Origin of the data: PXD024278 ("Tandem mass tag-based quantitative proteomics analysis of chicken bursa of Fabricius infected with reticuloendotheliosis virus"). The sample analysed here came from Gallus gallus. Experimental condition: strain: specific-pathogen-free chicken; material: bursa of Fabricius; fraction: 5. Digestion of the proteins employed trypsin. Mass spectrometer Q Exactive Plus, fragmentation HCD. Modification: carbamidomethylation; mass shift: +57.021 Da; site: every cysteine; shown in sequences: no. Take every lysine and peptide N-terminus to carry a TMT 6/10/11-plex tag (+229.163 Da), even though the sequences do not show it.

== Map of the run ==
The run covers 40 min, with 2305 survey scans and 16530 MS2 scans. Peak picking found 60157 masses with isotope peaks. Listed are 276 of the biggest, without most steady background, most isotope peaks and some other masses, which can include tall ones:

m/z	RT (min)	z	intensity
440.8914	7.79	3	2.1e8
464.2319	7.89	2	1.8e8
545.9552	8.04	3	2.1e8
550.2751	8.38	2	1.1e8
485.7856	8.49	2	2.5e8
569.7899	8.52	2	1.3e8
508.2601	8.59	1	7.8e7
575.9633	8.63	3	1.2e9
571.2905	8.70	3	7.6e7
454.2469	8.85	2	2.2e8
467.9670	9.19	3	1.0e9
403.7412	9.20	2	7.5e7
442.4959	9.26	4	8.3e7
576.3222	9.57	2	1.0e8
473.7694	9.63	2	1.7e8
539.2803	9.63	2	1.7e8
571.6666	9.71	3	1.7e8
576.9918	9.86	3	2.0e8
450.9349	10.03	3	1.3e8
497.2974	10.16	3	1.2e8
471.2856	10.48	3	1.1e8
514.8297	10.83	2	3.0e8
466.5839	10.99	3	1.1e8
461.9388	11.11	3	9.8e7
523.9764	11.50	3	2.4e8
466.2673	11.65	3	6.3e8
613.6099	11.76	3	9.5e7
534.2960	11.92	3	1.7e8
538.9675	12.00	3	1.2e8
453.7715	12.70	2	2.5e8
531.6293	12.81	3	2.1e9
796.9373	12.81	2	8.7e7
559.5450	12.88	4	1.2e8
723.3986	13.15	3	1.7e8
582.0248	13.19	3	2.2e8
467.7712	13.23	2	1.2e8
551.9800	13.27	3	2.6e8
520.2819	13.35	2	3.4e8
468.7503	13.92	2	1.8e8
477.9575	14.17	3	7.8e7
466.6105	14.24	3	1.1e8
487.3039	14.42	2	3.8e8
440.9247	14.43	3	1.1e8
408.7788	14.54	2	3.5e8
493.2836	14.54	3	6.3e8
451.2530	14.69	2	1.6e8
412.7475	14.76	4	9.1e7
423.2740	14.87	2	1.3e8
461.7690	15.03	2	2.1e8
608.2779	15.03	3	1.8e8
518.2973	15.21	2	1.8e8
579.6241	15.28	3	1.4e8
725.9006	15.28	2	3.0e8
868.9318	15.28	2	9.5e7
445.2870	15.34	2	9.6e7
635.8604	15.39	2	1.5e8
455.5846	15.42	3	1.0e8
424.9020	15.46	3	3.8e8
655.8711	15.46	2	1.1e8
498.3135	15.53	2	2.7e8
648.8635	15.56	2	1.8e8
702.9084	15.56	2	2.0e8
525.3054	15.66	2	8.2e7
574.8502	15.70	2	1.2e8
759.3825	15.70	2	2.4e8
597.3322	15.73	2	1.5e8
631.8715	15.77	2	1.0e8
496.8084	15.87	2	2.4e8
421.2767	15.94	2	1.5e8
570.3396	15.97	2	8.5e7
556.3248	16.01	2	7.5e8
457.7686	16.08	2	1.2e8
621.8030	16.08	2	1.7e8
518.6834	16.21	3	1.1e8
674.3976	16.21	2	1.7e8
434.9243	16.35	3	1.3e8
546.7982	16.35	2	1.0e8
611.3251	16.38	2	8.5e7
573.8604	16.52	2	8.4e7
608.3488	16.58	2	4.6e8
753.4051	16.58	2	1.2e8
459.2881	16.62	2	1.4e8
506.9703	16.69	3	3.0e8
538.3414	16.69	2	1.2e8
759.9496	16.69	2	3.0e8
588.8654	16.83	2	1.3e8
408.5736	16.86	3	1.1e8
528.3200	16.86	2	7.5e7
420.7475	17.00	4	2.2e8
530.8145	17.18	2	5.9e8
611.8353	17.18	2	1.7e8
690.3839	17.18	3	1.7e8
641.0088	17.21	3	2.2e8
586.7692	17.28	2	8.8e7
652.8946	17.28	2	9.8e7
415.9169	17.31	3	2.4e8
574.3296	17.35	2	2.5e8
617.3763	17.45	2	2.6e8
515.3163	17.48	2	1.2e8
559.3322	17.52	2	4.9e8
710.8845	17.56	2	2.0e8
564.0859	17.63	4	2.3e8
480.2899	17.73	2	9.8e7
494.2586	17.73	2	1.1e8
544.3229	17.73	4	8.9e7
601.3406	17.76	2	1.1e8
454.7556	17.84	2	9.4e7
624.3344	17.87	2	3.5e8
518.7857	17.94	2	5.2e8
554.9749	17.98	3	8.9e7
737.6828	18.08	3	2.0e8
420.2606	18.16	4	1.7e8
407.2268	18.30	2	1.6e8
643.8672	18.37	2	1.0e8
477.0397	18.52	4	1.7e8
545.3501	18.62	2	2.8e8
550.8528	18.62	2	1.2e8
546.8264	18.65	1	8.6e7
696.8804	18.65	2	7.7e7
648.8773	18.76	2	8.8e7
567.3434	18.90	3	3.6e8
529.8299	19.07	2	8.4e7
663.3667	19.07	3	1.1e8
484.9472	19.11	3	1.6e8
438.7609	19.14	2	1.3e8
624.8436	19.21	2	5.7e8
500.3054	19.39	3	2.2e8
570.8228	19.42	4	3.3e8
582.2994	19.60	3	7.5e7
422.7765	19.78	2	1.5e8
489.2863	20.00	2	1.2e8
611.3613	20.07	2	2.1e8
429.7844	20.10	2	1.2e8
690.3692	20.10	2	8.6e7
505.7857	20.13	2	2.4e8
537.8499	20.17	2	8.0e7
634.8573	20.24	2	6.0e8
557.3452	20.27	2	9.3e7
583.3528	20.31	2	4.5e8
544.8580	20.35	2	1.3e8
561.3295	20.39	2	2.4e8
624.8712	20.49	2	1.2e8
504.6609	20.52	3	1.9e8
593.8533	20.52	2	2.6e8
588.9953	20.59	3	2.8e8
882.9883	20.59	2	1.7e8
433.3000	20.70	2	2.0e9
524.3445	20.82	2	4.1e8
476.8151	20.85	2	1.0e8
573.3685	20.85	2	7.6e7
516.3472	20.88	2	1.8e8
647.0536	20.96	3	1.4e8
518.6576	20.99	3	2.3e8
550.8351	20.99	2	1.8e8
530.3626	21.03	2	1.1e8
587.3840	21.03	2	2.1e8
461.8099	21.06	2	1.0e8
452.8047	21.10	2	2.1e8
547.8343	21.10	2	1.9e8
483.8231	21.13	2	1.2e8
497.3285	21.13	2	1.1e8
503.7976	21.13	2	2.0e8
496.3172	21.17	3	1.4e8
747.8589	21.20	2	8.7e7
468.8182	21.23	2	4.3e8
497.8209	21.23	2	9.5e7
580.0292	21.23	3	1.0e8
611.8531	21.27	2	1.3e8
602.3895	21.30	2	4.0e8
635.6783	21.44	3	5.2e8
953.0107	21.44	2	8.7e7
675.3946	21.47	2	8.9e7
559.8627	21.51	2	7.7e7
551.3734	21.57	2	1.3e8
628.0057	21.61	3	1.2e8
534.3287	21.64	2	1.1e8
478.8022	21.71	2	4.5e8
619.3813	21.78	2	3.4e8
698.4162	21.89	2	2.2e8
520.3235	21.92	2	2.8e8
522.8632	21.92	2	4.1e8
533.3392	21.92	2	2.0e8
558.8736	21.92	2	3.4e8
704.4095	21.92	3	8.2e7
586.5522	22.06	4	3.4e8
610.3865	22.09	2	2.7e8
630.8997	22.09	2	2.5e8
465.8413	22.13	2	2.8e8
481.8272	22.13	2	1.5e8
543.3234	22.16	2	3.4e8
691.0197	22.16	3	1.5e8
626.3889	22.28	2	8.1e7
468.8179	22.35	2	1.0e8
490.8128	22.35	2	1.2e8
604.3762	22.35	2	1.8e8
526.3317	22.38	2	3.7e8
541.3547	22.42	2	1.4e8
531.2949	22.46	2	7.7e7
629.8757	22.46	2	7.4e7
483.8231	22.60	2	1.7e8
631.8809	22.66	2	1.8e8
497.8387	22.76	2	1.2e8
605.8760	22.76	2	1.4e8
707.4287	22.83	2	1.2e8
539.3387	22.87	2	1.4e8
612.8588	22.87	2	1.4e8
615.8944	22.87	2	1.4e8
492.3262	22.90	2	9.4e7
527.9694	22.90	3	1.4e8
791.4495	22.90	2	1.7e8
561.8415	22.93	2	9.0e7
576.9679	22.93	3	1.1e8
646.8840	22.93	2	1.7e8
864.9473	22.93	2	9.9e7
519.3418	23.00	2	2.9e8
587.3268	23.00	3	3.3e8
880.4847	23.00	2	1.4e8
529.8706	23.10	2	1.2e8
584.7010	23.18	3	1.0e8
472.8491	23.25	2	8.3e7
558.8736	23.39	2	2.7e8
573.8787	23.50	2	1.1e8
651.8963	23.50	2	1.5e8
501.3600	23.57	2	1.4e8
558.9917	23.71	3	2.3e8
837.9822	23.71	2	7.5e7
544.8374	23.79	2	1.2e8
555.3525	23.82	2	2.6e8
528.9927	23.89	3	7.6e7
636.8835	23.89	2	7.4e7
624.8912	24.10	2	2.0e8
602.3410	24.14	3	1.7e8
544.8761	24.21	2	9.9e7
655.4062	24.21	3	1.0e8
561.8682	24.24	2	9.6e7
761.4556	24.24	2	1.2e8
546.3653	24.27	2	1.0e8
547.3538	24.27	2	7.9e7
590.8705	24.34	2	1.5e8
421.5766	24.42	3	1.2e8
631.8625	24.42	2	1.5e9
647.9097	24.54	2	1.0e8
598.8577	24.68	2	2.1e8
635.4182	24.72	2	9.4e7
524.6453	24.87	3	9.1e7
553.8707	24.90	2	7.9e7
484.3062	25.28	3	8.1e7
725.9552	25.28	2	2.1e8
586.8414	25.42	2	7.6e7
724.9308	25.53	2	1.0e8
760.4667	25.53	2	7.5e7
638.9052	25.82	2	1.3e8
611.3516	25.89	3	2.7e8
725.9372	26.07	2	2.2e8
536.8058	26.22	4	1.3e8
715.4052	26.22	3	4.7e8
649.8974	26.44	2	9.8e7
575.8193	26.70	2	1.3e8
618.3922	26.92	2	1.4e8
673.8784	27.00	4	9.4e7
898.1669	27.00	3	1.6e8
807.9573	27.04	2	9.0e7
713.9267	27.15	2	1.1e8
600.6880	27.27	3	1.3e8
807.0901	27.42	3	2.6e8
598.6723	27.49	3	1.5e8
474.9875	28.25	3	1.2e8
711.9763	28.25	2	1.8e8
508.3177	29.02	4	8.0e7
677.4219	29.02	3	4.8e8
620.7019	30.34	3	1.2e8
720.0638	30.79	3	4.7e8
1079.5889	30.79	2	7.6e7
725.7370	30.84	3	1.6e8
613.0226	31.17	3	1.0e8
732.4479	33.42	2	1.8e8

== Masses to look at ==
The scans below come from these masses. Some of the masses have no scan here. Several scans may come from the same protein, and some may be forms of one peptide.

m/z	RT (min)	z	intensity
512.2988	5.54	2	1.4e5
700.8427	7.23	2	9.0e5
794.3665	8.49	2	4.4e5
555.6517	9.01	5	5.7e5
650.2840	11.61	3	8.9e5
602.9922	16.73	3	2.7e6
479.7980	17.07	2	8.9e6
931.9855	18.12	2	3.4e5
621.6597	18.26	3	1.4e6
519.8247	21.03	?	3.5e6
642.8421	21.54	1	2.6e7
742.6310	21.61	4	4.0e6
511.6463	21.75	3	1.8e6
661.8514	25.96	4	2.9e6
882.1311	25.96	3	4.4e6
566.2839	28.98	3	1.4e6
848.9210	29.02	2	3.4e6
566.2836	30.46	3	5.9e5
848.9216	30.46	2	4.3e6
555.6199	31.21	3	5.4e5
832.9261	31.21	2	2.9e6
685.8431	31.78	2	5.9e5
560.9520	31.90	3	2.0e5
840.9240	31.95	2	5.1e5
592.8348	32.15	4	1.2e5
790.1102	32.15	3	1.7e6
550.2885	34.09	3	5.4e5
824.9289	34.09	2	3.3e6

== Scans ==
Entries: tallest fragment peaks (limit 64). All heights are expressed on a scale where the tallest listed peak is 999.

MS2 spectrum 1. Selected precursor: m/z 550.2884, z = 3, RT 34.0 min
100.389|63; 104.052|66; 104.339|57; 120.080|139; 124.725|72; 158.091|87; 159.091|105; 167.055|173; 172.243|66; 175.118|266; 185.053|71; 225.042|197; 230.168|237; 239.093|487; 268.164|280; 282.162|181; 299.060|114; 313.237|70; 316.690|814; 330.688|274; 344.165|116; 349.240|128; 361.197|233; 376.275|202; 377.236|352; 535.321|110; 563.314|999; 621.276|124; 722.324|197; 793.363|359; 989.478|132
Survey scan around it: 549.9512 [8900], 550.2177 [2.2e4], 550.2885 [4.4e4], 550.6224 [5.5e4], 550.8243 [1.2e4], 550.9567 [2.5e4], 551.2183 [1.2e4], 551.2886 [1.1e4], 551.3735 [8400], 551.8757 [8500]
Explained peaks:
y1 175.118
y2 361.197
y4 621.276
y5 722.324
y6 793.363
y8 989.478
b1 377.236
b2 563.314
y1-17 158.091
y2-17 344.165
a1 349.240
a2 535.321
internal-PVA 268.164
M immonium 104.052
F immonium 120.080
W immonium 159.091
cleaved tag 230.168
Suggested sequence: FWPPVATMEWR
Match confidence: 0.99

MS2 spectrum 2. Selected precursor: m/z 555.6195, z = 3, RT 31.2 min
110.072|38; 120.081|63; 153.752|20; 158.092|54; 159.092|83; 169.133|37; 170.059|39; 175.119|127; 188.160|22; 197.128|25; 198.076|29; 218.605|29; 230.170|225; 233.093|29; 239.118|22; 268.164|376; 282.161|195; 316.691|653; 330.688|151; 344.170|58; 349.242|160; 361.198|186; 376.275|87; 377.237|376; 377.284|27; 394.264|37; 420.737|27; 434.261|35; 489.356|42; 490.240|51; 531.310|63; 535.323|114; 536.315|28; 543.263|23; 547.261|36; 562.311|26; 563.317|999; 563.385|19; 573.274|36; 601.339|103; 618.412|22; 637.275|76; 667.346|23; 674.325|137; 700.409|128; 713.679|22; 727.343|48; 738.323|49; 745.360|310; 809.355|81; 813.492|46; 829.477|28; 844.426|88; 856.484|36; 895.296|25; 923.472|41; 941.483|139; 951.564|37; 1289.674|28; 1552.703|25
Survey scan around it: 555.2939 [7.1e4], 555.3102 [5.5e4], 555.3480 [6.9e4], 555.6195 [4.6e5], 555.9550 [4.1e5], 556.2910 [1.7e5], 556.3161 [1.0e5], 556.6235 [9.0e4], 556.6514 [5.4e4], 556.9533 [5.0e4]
Relative to scan 1, this peptide measures about 15.99 Da heavier. Recurring here: scan 1's b1, b2, y1 and y2. Shifted by that mass: scan 1's y4 to 637.275, y5 to 738.323, y6 to 809.355.
Explained peaks:
y1 175.119
y2 361.198
y3 490.240
y4 637.275
y5 738.323
y6 809.355
b1 377.237
b2 563.317
b5 856.484
y1-17 158.092
y2-17 344.170
y4-64 573.274
y5-64 674.325
y6-64 745.360
y7-64 844.426
y8-64 941.483
a1 349.242
a2 535.323
internal-PV-28 169.133
internal-PV 197.128
internal-PVA 268.164
F immonium 120.081
W immonium 159.092
cleaved tag 230.170
Suggested sequence: FWPPVATM(+15.99)EWR
Match confidence: 0.99

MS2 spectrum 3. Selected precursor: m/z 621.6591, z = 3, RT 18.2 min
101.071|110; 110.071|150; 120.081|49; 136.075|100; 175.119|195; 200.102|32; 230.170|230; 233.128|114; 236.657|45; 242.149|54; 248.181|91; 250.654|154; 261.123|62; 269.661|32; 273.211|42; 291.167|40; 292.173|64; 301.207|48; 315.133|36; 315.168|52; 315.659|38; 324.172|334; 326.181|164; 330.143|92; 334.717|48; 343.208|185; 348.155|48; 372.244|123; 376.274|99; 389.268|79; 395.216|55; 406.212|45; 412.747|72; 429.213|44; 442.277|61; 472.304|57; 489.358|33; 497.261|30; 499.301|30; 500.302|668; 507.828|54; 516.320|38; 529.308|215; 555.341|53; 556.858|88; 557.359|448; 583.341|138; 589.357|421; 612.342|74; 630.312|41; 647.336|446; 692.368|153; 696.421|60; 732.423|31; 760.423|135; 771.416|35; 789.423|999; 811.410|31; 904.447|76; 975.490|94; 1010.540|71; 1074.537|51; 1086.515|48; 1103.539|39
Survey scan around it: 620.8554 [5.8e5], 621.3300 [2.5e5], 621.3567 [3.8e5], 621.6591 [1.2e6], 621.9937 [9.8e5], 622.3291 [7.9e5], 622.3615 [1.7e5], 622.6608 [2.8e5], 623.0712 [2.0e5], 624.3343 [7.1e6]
Explained peaks:
y1 175.119
y3 343.208
y4 442.277
y5 529.308
y6 692.368
y7 789.423
y7(2+) 395.216
y8 904.447
y9 975.490
y10 1103.539
b1 301.207
b2 372.244
b3 500.302
b4 647.336
b5 760.423
b8 1074.537
y3-17 326.181
y7-18 771.416
y10-17 1086.515
b4-64 583.341
b4-17 630.312
b5-64 696.421
b8-64 1010.540
a1 273.211
a3 472.304
a5 732.423
internal-AQ 200.102
internal-PY-28 233.128
internal-LQ 242.149
internal-PY 261.123
internal-PYS-18 330.143
internal-PYS 348.155
Q immonium 101.071
Y immonium 136.075
cleaved tag 230.170
Suggested sequence: AAQM(+15.99)LQADPYSVPAR
Match confidence: 0.99

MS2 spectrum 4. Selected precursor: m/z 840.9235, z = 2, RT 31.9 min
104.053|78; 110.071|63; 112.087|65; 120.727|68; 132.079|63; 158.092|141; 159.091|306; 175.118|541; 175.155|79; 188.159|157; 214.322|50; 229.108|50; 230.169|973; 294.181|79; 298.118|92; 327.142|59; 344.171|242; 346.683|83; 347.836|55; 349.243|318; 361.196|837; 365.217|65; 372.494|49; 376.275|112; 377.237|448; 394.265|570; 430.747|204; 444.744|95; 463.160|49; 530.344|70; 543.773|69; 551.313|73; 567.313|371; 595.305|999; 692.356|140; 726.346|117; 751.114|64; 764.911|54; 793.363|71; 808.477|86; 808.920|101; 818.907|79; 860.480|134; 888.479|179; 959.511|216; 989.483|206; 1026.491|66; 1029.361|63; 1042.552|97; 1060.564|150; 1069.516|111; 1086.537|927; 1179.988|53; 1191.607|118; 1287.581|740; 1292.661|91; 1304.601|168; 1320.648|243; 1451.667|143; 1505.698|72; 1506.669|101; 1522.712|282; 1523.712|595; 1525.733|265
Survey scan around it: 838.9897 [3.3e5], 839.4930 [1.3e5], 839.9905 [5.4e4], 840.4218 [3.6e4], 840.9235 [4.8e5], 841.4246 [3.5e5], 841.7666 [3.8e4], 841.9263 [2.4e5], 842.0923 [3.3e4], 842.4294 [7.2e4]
Relative to scan 1, this peptide measures about 31.99 Da heavier. Shared peaks include scan 1's b1, y1, y2, y6 and y8. Moved by the same mass: scan 1's b2 to 595.305.
Explained peaks:
y1 175.118
y2 361.196
y6 793.363
y8 989.483
y9 1086.537
y9(2+) 543.773
y10 1304.601
b1 377.237
b2 595.305
b3 692.356
b5 888.479
b6 959.511
b7 1060.564
b8 1191.607
b9 1320.648
y1-17 158.092
y2-17 344.171
y9-17 1069.516
y10-17 1287.581
b7-18 1042.552
a1 349.243
a2 567.313
a5 860.480
internal-PPV 294.181
internal-PPVA 365.217
M immonium 104.053
R-17 immonium 112.087
W immonium 159.091
cleaved tag 230.169
Suggested sequence: FW(+31.99)PPVATMEWR
Match confidence: 0.90

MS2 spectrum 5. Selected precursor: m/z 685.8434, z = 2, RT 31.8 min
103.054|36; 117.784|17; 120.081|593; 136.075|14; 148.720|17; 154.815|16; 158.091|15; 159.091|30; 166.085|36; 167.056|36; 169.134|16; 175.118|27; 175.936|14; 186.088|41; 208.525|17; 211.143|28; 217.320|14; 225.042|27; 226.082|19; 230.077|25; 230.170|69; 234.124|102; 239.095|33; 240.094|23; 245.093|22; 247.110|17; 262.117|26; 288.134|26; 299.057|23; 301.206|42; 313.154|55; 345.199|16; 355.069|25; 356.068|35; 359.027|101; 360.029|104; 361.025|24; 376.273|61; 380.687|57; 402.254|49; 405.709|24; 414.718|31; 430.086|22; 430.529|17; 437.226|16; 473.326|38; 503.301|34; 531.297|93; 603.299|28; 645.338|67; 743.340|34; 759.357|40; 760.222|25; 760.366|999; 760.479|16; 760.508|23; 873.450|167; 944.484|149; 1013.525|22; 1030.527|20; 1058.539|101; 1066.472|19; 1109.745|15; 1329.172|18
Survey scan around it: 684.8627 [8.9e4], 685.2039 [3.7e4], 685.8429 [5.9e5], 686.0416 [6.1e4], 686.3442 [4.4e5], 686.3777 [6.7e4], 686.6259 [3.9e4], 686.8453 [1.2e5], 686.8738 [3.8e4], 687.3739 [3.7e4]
Explained peaks:
y1 166.085
y2 313.154
b1 301.206
b2 402.254
b3 531.297
b4 645.338
b5 760.366
b6 873.450
b7 944.484
b5-17 743.340
a3 503.301
internal-AN-28 158.091
internal-AN 186.088
internal-ND 230.077
internal-NF-28 234.124
internal-NF 262.117
F immonium 120.081
cleaved tag 230.170
Suggested sequence: ATENDIANFF
Match confidence: 0.99

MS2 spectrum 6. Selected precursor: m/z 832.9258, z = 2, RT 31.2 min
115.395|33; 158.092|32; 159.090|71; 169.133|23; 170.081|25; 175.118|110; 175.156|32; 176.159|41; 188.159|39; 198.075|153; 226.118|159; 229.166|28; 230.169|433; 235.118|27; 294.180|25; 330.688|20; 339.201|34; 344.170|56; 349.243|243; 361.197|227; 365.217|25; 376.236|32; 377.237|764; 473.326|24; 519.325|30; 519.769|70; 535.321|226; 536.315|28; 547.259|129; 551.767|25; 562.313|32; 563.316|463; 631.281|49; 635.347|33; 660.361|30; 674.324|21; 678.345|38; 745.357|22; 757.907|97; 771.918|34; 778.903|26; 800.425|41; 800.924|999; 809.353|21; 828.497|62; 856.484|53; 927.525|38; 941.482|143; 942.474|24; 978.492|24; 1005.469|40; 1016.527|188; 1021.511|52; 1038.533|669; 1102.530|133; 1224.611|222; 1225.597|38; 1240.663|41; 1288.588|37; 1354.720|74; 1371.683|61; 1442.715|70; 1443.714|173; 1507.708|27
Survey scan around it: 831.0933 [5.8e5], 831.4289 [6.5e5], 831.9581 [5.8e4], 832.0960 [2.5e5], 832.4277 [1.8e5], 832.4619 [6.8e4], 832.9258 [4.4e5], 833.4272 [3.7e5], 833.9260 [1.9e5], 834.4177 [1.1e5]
The same neutral mass as scan 2, at another charge and at about the same time. Recurring here: scan 2's b1, b2, b5, y1, y2 and y6.
Explained peaks:
y1 175.118
y2 361.197
y6 809.353
y8 1005.469
y9 1102.530
y9(2+) 551.767
b1 377.237
b2 563.316
b3 660.361
b5 856.484
b6 927.525
y1-17 158.092
y2-17 344.170
y5-64 674.324
y6-64 745.357
y8-64 941.482
y9-64 1038.533
y9-64(2+) 519.769
y10-64 1224.611
a1 349.243
a2 535.321
a5 828.497
prec-64(2+) 800.924
internal-PPV 294.180
internal-PPVA 365.217
W immonium 159.090
cleaved tag 230.169
Suggested sequence: FWPPVATM(+15.99)EWR
Match confidence: 0.99

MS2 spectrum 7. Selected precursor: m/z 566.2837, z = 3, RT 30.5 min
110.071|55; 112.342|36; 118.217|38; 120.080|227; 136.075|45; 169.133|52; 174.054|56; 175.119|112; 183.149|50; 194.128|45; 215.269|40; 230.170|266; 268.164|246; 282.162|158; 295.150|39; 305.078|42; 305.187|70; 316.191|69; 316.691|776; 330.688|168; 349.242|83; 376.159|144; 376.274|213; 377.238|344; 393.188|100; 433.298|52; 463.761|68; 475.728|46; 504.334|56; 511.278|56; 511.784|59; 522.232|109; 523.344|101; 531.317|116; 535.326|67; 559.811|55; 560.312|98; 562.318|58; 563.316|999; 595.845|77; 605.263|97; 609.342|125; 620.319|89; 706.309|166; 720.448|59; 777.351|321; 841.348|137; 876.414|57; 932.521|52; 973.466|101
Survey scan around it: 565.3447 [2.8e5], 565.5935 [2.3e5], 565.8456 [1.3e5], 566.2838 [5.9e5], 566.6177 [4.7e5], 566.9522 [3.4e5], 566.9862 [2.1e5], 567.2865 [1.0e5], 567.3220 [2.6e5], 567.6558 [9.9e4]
Against scan 6, this peptide measures about 31.99 Da heavier. The peaks in common include that scan's b1, b2 and y1. Shifted by that mass: that scan's y2 to 393.188, y6 to 841.348.
Explained peaks:
y1 175.119
y2 393.188
y3 522.232
y6 841.348
b1 377.238
b2 563.316
y2-17 376.159
y4-64 605.263
y5-64 706.309
y6-64 777.351
y7-64 876.414
y8-64 973.466
a1 349.242
a2 535.326
internal-PVA 268.164
F immonium 120.080
cleaved tag 230.170
Suggested sequence: FWPPVATM(+15.99)EW(+31.99)R
Match confidence: 0.90

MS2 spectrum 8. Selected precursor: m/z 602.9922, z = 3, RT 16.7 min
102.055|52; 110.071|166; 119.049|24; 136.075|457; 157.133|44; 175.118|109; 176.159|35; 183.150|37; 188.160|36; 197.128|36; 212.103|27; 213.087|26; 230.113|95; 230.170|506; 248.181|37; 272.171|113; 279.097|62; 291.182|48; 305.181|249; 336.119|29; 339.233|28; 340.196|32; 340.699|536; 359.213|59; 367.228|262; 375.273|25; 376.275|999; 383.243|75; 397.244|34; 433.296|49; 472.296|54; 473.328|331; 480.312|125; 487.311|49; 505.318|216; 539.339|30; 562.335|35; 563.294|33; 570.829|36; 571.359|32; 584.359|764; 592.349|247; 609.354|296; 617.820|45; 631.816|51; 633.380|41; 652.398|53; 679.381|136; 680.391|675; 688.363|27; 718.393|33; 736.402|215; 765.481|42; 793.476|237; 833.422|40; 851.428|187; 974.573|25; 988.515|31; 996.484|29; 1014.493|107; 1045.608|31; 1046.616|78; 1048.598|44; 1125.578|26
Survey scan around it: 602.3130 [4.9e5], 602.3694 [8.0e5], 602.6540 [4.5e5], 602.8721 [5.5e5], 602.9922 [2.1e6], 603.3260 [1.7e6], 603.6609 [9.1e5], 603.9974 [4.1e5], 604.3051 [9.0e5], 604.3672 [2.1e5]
Explained peaks:
y1 376.275
y2 505.318
y3 592.349
y4 679.381
y4(2+) 340.196
y5 736.402
y6 851.428
y7 1014.493
b1 367.228
b2 480.312
b3 609.354
b3(2+) 305.181
b4 680.391
b4(2+) 340.699
b5 793.476
b5(2+) 397.244
y2-18 487.311
y5-18 718.393
y6-18 833.422
y7-18 996.484
a1 339.233
a4 652.398
a5 765.481
internal-YD 279.097
internal-YDG 336.119
E immonium 102.055
H immonium 110.071
Y immonium 136.075
cleaved tag 230.170
Suggested sequence: HIEAIYDGSSEK
Match confidence: 0.99

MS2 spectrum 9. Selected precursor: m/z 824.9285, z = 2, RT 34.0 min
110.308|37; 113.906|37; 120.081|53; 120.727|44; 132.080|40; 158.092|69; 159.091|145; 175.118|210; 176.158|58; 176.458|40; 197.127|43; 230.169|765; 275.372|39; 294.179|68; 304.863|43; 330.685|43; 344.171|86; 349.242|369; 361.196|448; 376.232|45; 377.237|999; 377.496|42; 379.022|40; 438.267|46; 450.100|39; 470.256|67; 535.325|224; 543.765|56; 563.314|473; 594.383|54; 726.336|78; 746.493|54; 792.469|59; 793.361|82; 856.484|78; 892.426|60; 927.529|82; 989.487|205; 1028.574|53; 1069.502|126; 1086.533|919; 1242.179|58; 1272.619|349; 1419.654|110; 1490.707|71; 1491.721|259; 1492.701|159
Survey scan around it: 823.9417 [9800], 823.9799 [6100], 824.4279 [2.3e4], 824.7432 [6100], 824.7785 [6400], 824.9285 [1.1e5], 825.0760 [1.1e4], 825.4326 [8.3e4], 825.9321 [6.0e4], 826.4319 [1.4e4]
Same neutral mass as scan 1, at another charge and at about the same time. The peaks in common include that scan's b1, b2, y1, y2, y6 and y8.
Explained peaks:
y1 175.118
y2 361.196
y6 793.361
y7 892.426
y8 989.487
y9 1086.533
y9(2+) 543.765
y10 1272.619
b1 377.237
b2 563.314
b5 856.484
b6 927.529
b7 1028.574
y1-17 158.092
y2-17 344.171
y9-17 1069.502
a1 349.242
a2 535.325
internal-PV 197.127
internal-PPV 294.179
F immonium 120.081
W immonium 159.091
cleaved tag 230.169
Suggested sequence: FWPPVATMEWR
Match confidence: 0.99

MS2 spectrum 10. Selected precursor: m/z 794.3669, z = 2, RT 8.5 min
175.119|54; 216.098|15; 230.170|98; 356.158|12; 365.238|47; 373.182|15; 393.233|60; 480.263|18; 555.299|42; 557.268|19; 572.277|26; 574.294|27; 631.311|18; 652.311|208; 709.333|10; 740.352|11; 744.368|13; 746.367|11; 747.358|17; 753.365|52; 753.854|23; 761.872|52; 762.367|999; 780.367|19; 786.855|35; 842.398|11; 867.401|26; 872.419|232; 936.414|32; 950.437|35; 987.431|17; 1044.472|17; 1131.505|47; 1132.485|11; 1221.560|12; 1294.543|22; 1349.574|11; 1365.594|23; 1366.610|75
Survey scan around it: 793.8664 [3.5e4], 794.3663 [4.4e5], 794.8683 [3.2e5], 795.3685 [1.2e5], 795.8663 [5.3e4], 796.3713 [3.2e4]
Explained peaks:
y1 175.119
y5 574.294
y9 936.414
b1 393.233
b2 480.263
b4 652.311
b5 709.333
b6 780.367
b7 867.401
y3-17 373.182
y5-17 557.268
y9-64 872.419
y11-64 1044.472
y12-64 1131.505
b6-18 762.367
b8-64 950.437
b11-64 1221.560
a1 365.238
internal-SQ 216.098
cleaved tag 230.170
Suggested sequence: YSGN(+0.98)GASM(+15.99)PSSQR
Match confidence: 0.98

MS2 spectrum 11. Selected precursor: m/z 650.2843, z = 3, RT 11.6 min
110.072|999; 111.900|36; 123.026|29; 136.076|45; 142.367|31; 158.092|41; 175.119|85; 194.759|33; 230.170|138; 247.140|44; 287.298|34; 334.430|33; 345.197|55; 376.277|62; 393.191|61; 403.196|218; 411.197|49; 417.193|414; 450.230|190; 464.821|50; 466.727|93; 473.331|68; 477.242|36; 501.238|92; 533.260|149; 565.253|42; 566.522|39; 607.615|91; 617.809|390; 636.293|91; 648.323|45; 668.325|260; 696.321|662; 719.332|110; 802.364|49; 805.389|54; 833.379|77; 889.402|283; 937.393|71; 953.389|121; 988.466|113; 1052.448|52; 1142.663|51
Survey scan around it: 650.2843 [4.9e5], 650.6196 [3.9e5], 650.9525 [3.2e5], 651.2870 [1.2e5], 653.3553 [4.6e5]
Explained peaks:
y1 175.119
y4 450.230
y5 565.253
y6 636.293
b1 345.197
b3 533.260
b4 696.321
b5 833.379
b5(2+) 417.193
b6(2+) 466.727
y1-17 158.092
y7-64 719.332
b7-18(2+) 501.238
a4 668.325
a5 805.389
H immonium 110.072
Y immonium 136.076
cleaved tag 230.170
Suggested sequence: DMGYHVSM(+15.99)M(+15.99)ADSTSR
Match confidence: 0.99

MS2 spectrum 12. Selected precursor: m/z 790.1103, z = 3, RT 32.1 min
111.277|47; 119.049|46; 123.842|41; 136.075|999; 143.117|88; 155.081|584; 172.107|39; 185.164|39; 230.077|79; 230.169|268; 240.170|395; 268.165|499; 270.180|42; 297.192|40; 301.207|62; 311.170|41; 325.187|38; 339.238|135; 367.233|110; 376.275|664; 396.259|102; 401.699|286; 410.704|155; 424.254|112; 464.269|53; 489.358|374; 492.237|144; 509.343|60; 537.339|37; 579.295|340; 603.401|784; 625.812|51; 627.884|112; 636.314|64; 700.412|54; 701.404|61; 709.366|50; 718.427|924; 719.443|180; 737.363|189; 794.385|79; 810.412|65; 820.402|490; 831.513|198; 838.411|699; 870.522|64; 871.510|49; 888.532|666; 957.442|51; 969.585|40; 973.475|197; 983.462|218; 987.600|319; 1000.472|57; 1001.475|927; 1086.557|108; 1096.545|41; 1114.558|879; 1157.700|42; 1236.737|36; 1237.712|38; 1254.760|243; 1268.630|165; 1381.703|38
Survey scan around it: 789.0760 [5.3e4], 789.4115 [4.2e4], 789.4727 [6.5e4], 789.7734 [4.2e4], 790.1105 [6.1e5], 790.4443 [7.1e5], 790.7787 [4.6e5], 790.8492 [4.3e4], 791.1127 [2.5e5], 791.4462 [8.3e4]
Explained peaks:
y1 376.275
y2 489.358
y3 603.401
y4 718.427
y5 831.513
y6 888.532
y7 987.600
y9 1157.700
y10 1254.760
y10(2+) 627.884
b1 301.207
b2 464.269
b3 579.295
b4 636.314
b5 737.363
b6 838.411
b7 1001.475
b8 1114.558
b10 1268.630
b11 1381.703
y4-18 700.412
y4-17 701.404
y6-17 871.510
b6-18 820.402
b7-18 983.462
b8-18 1096.545
a5 709.366
a6 810.412
a7 973.475
a8 1086.557
internal-PG 155.081
internal-N(+0.98)N 230.077
internal-LPG 268.165
internal-GIV 270.180
internal-PGIV 367.233
internal-PGIVG 424.254
internal-PGIVGL 537.339
Y immonium 136.075
cleaved tag 230.169
Suggested sequence: AYDGTTYLPGIVGLN(+0.98)NIK
Match confidence: 0.98

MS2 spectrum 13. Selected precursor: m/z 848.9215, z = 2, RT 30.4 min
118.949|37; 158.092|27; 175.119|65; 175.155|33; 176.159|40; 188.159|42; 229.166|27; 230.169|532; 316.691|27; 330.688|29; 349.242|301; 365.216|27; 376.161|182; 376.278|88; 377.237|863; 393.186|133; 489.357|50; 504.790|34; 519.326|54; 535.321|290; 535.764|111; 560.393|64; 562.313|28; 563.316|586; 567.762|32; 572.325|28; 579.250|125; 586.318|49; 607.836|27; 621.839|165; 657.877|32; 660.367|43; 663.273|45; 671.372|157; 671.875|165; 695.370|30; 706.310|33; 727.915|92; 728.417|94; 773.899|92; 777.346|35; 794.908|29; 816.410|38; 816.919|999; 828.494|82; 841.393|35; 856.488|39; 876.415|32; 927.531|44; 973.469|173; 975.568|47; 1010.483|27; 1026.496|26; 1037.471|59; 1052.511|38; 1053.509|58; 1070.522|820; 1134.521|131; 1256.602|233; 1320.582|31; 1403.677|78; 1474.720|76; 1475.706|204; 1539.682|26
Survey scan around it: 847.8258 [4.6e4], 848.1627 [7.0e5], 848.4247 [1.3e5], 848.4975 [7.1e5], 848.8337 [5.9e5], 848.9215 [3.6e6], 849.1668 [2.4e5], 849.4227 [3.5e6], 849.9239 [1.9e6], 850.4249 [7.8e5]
The same neutral mass as scan 7, in a different charge state and at about the same time. Recurring here: scan 7's b1, b2, y1 and y2.
Explained peaks:
y1 175.119
y2 393.186
y8 1037.471
y9 1134.521
y9(2+) 567.762
b1 377.237
b2 563.316
b3 660.367
b5 856.488
b6 927.531
y1-17 158.092
y2-17 376.161
y5-64 706.310
y6-64 777.346
y7-64 876.415
y8-64 973.469
y9-64 1070.522
y9-64(2+) 535.764
y10-64 1256.602
a1 349.242
a2 535.321
a5 828.494
prec-64(2+) 816.919
internal-PPVA 365.216
cleaved tag 230.169
Suggested sequence: FWPPVATM(+15.99)EW(+31.99)R
Match confidence: 0.90

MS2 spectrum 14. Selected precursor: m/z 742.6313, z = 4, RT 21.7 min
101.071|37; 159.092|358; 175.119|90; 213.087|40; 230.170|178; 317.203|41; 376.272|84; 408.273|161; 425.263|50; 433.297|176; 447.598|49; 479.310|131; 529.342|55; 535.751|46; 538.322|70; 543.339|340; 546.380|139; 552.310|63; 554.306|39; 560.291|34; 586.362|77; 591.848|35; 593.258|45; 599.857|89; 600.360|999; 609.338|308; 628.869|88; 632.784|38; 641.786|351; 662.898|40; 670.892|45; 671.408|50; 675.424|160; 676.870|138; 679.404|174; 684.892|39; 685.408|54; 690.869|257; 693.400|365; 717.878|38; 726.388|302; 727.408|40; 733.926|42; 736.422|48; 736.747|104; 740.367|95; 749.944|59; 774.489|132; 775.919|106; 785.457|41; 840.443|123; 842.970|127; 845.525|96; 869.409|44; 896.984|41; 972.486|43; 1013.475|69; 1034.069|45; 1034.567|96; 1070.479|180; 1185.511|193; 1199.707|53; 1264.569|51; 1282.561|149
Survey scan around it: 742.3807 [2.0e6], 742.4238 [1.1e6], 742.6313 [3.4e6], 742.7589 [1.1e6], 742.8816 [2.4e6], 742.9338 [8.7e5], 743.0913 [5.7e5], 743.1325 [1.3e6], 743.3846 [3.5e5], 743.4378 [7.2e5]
Explained peaks:
y1 175.119
y3 425.263
y4 554.306
y6 740.367
y7 869.409
y9 1013.475
y10 1070.479
y10(2+) 535.751
y11 1185.511
y11(2+) 593.258
y12 1282.561
y12(2+) 641.786
b3(2+) 408.273
b5(2+) 479.310
b6(2+) 543.339
b7 1199.707
b7(2+) 600.360
b8(2+) 693.400
b9(2+) 749.944
b10(2+) 785.457
b11(2+) 842.970
y12-18 1264.569
y12-18(2+) 632.784
b7-17(2+) 591.848
b8-17(2+) 684.892
internal-DP 213.087
Q immonium 101.071
W immonium 159.092
cleaved tag 230.170
Suggested sequence: KIDAAQNWLADPN(+0.98)GGSEGEEHIR isolated at M+1
Match confidence: 0.90

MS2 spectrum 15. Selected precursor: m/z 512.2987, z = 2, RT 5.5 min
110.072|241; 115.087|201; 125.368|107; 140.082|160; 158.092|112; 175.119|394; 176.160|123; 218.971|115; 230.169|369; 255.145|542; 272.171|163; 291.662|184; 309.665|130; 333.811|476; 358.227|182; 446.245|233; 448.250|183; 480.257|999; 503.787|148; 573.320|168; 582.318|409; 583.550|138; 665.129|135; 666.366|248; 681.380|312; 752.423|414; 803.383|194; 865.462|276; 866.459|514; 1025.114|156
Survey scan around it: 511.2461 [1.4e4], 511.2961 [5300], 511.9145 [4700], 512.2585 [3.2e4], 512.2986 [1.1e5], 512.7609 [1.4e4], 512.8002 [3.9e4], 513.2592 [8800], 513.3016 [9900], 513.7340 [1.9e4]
Explained peaks:
y1 175.119
y2 272.171
y6 666.366
b1 358.227
b3 582.318
b4 681.380
b5 752.423
y1-17 158.092
y2-17 255.145
prec-17(2+) 503.787
H immonium 110.072
cleaved tag 230.169
Suggested sequence: QSHVAPR
Match confidence: 0.98

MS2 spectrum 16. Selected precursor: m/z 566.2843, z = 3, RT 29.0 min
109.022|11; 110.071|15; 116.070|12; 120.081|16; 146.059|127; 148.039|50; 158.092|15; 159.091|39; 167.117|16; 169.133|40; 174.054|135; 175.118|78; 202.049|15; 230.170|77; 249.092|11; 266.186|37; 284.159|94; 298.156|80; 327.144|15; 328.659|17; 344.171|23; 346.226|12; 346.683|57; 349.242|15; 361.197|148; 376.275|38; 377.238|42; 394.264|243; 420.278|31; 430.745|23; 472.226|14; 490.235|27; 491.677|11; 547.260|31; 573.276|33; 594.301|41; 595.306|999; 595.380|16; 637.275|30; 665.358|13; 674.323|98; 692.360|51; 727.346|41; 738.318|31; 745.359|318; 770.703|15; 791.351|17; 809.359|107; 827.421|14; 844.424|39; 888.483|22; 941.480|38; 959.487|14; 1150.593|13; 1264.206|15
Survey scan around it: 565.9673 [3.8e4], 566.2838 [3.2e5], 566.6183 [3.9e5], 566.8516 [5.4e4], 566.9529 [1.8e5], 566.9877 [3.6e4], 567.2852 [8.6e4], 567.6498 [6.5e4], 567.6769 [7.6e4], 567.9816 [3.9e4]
Relative to scan 4, this peptide measures about 16.00 Da heavier. Recurring here: scan 4's b1, b2, b3, b5, y1 and y2. Shifted by that mass: scan 4's y6 to 809.359.
Explained peaks:
y1 175.118
y2 361.197
y3 490.235
y4 637.275
y5 738.318
y6 809.359
b1 377.238
b2 595.306
b3 692.360
b5 888.483
y1-17 158.092
y2-17 344.171
y3-18 472.226
y4-64 573.276
y5-64 674.323
y6-64 745.359
y6-18 791.351
y7-64 844.424
y8-64 941.480
a1 349.242
internal-TM(+15.99) 249.092
F immonium 120.081
W immonium 159.091
cleaved tag 230.170
Suggested sequence: FW(+31.99)PPVATM(+15.99)EWR
Match confidence: 0.90

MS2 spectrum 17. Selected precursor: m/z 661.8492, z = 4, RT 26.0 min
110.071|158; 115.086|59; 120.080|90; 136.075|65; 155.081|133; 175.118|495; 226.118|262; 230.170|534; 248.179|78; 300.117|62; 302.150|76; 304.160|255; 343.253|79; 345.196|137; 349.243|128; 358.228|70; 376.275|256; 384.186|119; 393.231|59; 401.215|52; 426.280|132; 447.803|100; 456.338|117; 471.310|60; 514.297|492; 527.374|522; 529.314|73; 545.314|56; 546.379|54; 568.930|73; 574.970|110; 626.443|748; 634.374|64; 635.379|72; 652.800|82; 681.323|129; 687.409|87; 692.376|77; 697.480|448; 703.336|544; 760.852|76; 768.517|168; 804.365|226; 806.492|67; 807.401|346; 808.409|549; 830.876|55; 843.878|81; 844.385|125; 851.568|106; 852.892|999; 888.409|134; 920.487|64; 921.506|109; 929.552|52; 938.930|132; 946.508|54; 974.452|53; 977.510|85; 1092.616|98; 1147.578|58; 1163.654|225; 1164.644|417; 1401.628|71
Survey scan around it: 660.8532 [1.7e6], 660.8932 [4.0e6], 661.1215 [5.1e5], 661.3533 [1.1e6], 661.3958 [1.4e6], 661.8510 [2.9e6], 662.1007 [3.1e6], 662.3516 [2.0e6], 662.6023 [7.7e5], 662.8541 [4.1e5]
Explained peaks:
y1 175.118
y2 304.160
y11(2+) 703.336
y12(2+) 760.852
y13(2+) 804.365
y14(2+) 852.892
y14(3+) 568.930
y15(2+) 888.409
y16(2+) 938.930
y17(2+) 974.452
b1 343.253
b2 456.338
b3 527.374
b4 626.443
b5 697.480
b6 768.517
y14-17(2+) 844.385
internal-PSD 300.117
F immonium 120.080
cleaved tag 230.170
Suggested sequence: LLAVAATAPSDTPNREEVFEER
Match confidence: 0.99

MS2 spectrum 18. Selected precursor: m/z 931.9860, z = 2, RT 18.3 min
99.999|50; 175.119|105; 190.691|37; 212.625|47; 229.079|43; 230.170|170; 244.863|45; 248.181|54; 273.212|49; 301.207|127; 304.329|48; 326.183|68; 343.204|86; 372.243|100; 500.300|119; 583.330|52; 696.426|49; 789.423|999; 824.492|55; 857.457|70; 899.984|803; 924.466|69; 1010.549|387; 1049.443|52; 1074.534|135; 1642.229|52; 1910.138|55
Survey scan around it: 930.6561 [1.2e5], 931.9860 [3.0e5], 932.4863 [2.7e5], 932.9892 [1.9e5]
Same neutral mass as scan 3, in a different charge state and at about the same time. The peaks in common include that scan's b1, b2, b3, b8, y1, y3 and y7.
Explained peaks:
y1 175.119
y3 343.204
y7 789.423
b1 301.207
b2 372.243
b3 500.300
b8 1074.534
y3-17 326.183
b5-64 696.426
b8-64 1010.549
a1 273.212
prec-64(2+) 899.984
cleaved tag 230.170
Suggested sequence: AAQM(+15.99)LQADPYSVPAR
Match confidence: 0.90

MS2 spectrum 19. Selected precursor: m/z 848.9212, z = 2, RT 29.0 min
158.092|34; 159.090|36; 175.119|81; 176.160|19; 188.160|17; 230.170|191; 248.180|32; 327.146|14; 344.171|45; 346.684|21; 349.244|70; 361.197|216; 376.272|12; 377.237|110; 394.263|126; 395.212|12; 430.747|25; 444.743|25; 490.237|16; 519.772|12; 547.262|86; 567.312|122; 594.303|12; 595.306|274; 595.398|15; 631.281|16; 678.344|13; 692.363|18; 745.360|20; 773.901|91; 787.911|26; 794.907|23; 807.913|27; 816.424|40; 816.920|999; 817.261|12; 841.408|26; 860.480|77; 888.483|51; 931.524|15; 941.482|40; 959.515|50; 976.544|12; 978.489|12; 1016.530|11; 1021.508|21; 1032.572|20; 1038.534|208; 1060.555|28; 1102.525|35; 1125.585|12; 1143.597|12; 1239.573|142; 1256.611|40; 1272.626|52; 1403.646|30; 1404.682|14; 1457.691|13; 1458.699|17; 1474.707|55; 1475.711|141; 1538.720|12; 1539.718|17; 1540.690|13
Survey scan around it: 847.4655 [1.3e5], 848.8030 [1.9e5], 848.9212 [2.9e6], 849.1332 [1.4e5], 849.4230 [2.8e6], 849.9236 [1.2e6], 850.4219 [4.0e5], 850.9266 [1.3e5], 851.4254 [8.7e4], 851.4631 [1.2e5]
Same neutral mass as scan 16, at another charge and at about the same time. The peaks in common include that scan's b1, b2, b3, b5, y1, y2 and y3.
Explained peaks:
y1 175.119
y2 361.197
y3 490.237
y9 1102.525
b1 377.237
b2 595.306
b3 692.363
b5 888.483
b6 959.515
b7 1060.555
y1-17 158.092
y2-17 344.171
y6-64 745.360
y8-64 941.482
y9-64 1038.534
b8-64 1143.597
a1 349.244
a2 567.312
a5 860.480
a6 931.524
a7 1032.572
prec-64(2+) 816.920
W immonium 159.090
cleaved tag 230.170
Suggested sequence: FW(+31.99)PPVATM(+15.99)EWR
Match confidence: 0.90

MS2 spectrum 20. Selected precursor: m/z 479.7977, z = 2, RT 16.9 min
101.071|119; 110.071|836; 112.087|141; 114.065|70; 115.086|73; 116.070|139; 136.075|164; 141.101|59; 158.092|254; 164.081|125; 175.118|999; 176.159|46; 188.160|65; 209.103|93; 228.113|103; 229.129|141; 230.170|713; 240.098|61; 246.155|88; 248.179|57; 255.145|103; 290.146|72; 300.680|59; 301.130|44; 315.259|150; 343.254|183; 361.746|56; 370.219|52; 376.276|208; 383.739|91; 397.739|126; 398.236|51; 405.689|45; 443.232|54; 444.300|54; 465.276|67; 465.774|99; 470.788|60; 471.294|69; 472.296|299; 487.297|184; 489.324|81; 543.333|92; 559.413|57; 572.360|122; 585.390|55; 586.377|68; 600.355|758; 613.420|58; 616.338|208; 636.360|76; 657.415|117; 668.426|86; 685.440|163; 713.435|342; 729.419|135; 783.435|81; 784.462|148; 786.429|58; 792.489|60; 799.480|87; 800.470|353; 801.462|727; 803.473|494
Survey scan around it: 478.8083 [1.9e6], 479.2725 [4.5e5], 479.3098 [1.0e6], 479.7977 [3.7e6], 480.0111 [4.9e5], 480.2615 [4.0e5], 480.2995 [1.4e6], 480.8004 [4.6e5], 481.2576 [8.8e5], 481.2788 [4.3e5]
Explained peaks:
y1 175.118
y2 246.155
y5 487.297
y6 616.338
b1 343.254
b2 472.296
b3 543.333
b4 600.355
b5 713.435
b6 784.462
y1-17 158.092
y2-17 229.129
a1 315.259
a2 444.300
a4 572.360
a5 685.440
prec-18(2+) 470.788
R-17 immonium 112.087
cleaved tag 230.170
prec-18(2+) 13C 471.294
Suggested sequence: LEAGIAR
Match confidence: 0.95

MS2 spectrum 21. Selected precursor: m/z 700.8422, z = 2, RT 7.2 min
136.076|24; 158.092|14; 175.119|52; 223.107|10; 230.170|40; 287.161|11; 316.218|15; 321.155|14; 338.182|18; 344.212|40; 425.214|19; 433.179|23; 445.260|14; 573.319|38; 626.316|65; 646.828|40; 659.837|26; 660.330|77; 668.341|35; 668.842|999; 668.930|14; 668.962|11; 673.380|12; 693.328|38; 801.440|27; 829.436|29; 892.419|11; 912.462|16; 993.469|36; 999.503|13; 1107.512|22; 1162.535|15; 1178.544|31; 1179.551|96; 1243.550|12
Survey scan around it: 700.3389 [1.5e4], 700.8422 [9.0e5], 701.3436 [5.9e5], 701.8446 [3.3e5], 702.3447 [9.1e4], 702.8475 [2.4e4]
Explained peaks:
y1 175.119
y2 338.182
y3 425.214
b1 344.212
b2 445.260
b3 573.319
b5 829.436
y1-17 158.092
y2-17 321.155
y8-64 993.469
b7-64 999.503
a1 316.218
a5 801.440
prec-64(2+) 668.842
Y immonium 136.076
cleaved tag 230.170
Suggested sequence: NTQQQM(+15.99)SYR
Match confidence: 0.90

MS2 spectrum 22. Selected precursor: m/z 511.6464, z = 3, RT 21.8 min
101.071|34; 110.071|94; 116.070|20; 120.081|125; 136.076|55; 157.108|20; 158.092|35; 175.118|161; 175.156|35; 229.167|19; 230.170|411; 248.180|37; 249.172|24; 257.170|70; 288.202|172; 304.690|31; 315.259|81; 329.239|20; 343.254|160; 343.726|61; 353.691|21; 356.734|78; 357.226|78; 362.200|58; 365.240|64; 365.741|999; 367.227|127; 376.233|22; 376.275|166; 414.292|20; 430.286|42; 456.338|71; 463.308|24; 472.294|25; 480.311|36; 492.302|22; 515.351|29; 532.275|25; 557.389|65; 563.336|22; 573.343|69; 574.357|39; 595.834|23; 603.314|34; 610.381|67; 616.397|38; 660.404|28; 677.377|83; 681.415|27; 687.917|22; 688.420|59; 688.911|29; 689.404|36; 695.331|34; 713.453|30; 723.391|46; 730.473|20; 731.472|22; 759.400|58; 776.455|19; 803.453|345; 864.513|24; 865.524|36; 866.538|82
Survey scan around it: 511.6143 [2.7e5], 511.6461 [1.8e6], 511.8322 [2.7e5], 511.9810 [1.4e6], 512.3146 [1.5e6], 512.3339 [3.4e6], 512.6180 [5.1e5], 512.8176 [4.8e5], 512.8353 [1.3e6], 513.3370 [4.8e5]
Explained peaks:
y1 175.118
y4 730.473
y4(2+) 365.741
b1 343.254
b2 456.338
b3 557.389
b4 688.420
b5 803.453
y1-18 157.108
y1-17 158.092
y2-17 515.351
y3-17 616.397
y4-17 713.453
y4-18(2+) 356.734
y4-17(2+) 357.226
a1 315.259
cleaved tag 230.170
Suggested sequence: LLTMDPTKR
Match confidence: 0.98

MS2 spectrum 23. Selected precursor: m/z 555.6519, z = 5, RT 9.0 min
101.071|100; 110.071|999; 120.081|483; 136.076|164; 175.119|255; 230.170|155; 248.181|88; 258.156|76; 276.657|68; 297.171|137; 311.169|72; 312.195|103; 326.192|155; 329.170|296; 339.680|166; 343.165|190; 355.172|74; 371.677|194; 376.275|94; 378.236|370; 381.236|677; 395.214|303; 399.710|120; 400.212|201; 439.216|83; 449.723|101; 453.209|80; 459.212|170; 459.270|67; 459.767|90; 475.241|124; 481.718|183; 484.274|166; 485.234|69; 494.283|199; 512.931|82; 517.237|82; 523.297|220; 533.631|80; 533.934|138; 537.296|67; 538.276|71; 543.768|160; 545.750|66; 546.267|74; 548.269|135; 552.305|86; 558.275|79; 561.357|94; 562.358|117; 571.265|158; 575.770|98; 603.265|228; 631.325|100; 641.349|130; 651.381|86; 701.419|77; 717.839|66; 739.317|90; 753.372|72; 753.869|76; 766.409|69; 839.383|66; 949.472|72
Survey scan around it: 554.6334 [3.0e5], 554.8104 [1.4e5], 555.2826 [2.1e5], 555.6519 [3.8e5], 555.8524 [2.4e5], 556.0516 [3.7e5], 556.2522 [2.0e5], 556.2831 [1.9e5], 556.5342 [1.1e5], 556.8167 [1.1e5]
Explained peaks:
y1 175.119
y3 459.212
y4 558.275
y10(2+) 575.770
b4 548.269
b5(2+) 343.165
b6(2+) 371.677
b7(2+) 453.209
b8(2+) 481.718
b9(2+) 517.237
b10(2+) 545.750
b11(2+) 603.265
b15(2+) 739.317
y2-64 258.156
y3-64 395.214
y4-64 494.283
y5-64 641.349
y9-64 949.472
y10-64(2+) 543.768
b4-64 484.274
H immonium 110.071
F immonium 120.081
Y immonium 136.076
cleaved tag 230.170
Suggested sequence: GM(+15.99)GGHGYGAGDAGSGFHGGGHFVHM(+15.99)R
Match confidence: 0.99

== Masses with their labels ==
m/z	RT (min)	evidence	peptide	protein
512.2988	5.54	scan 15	QSHVAPR	Ubiquitin carboxyl-terminal hydrolase (Q5ZKD8)
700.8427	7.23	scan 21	NTQQQM(+15.99)SYR	ABRAXAS2
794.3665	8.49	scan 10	YSGN(+0.98)GASM(+15.99)PSSQR	ABRAXAS2
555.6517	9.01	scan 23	GM(+15.99)GGHGYGAGDAGSGFHGGGHFVHM(+15.99)R	RRM domain-containing protein (Q5F3D2)
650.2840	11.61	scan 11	DMGYHVSM(+15.99)M(+15.99)ADSTSR	ATP6V1A
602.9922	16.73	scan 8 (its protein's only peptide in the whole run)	HIEAIYDGSSEK	CARS (rests on one peptide)
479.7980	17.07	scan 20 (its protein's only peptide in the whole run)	LEAGIAR	UNC13D (rests on one peptide)
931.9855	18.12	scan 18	AAQM(+15.99)LQADPYSVPAR	VCL
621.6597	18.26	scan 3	AAQM(+15.99)LQADPYSVPAR	VCL
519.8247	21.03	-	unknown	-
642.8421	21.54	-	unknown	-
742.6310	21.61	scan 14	KIDAAQNWLADPN(+0.98)GGSEGEEHIR isolated at M+1	VCL
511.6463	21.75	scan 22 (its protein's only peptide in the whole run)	LLTMDPTKR	CDK19 (rests on one peptide)
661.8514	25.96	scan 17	LLAVAATAPSDTPNREEVFEER	VCL
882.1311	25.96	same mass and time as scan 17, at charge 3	LLAVAATAPSDTPNREEVFEER	VCL
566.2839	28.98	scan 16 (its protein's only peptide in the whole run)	FW(+31.99)PPVATM(+15.99)EWR	B-LA (rests on one peptide)
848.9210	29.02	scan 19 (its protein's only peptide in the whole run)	FW(+31.99)PPVATM(+15.99)EWR	B-LA (rests on one peptide)
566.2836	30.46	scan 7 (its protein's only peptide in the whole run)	FWPPVATM(+15.99)EW(+31.99)R	B-LA (rests on one peptide)
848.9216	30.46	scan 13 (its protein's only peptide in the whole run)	FWPPVATM(+15.99)EW(+31.99)R	B-LA (rests on one peptide)
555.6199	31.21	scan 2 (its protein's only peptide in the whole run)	FWPPVATM(+15.99)EWR	B-LA (rests on one peptide)
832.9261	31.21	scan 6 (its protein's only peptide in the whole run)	FWPPVATM(+15.99)EWR	B-LA (rests on one peptide)
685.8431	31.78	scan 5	ATENDIANFF	RRM domain-containing protein (Q5F3D2)
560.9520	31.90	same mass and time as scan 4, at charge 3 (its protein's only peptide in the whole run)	FW(+31.99)PPVATMEWR	B-LA (rests on one peptide)
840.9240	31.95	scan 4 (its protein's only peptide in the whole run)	FW(+31.99)PPVATMEWR	B-LA (rests on one peptide)
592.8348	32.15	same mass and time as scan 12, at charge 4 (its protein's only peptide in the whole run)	AYDGTTYLPGIVGLN(+0.98)NIK	USP39 (rests on one peptide)
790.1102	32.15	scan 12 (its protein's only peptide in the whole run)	AYDGTTYLPGIVGLN(+0.98)NIK	USP39 (rests on one peptide)
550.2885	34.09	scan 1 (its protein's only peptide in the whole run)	FWPPVATMEWR	B-LA (rests on one peptide)
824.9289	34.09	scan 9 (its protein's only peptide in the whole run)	FWPPVATMEWR	B-LA (rests on one peptide)

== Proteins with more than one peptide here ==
- Scans 3, 14, 17 and 18: 3 peptides of Vinculin (VCL, P12003). These scans cover residues 91-105, 387-409 and 608-629 of its 1135 residues.
- Scans 5 and 23: 2 peptides of RRM domain-containing protein (RCJMB04_21b18, Q5F3D2). These scans cover residues 178-203 and 209-218 of its 342 residues.
- Scans 10 and 21: 2 peptides of Abraxas 2, BRISC complex subunit (ABRAXAS2, A0A8V0XE37). These scans cover residues 149-157 and 399-411 of its 463 residues.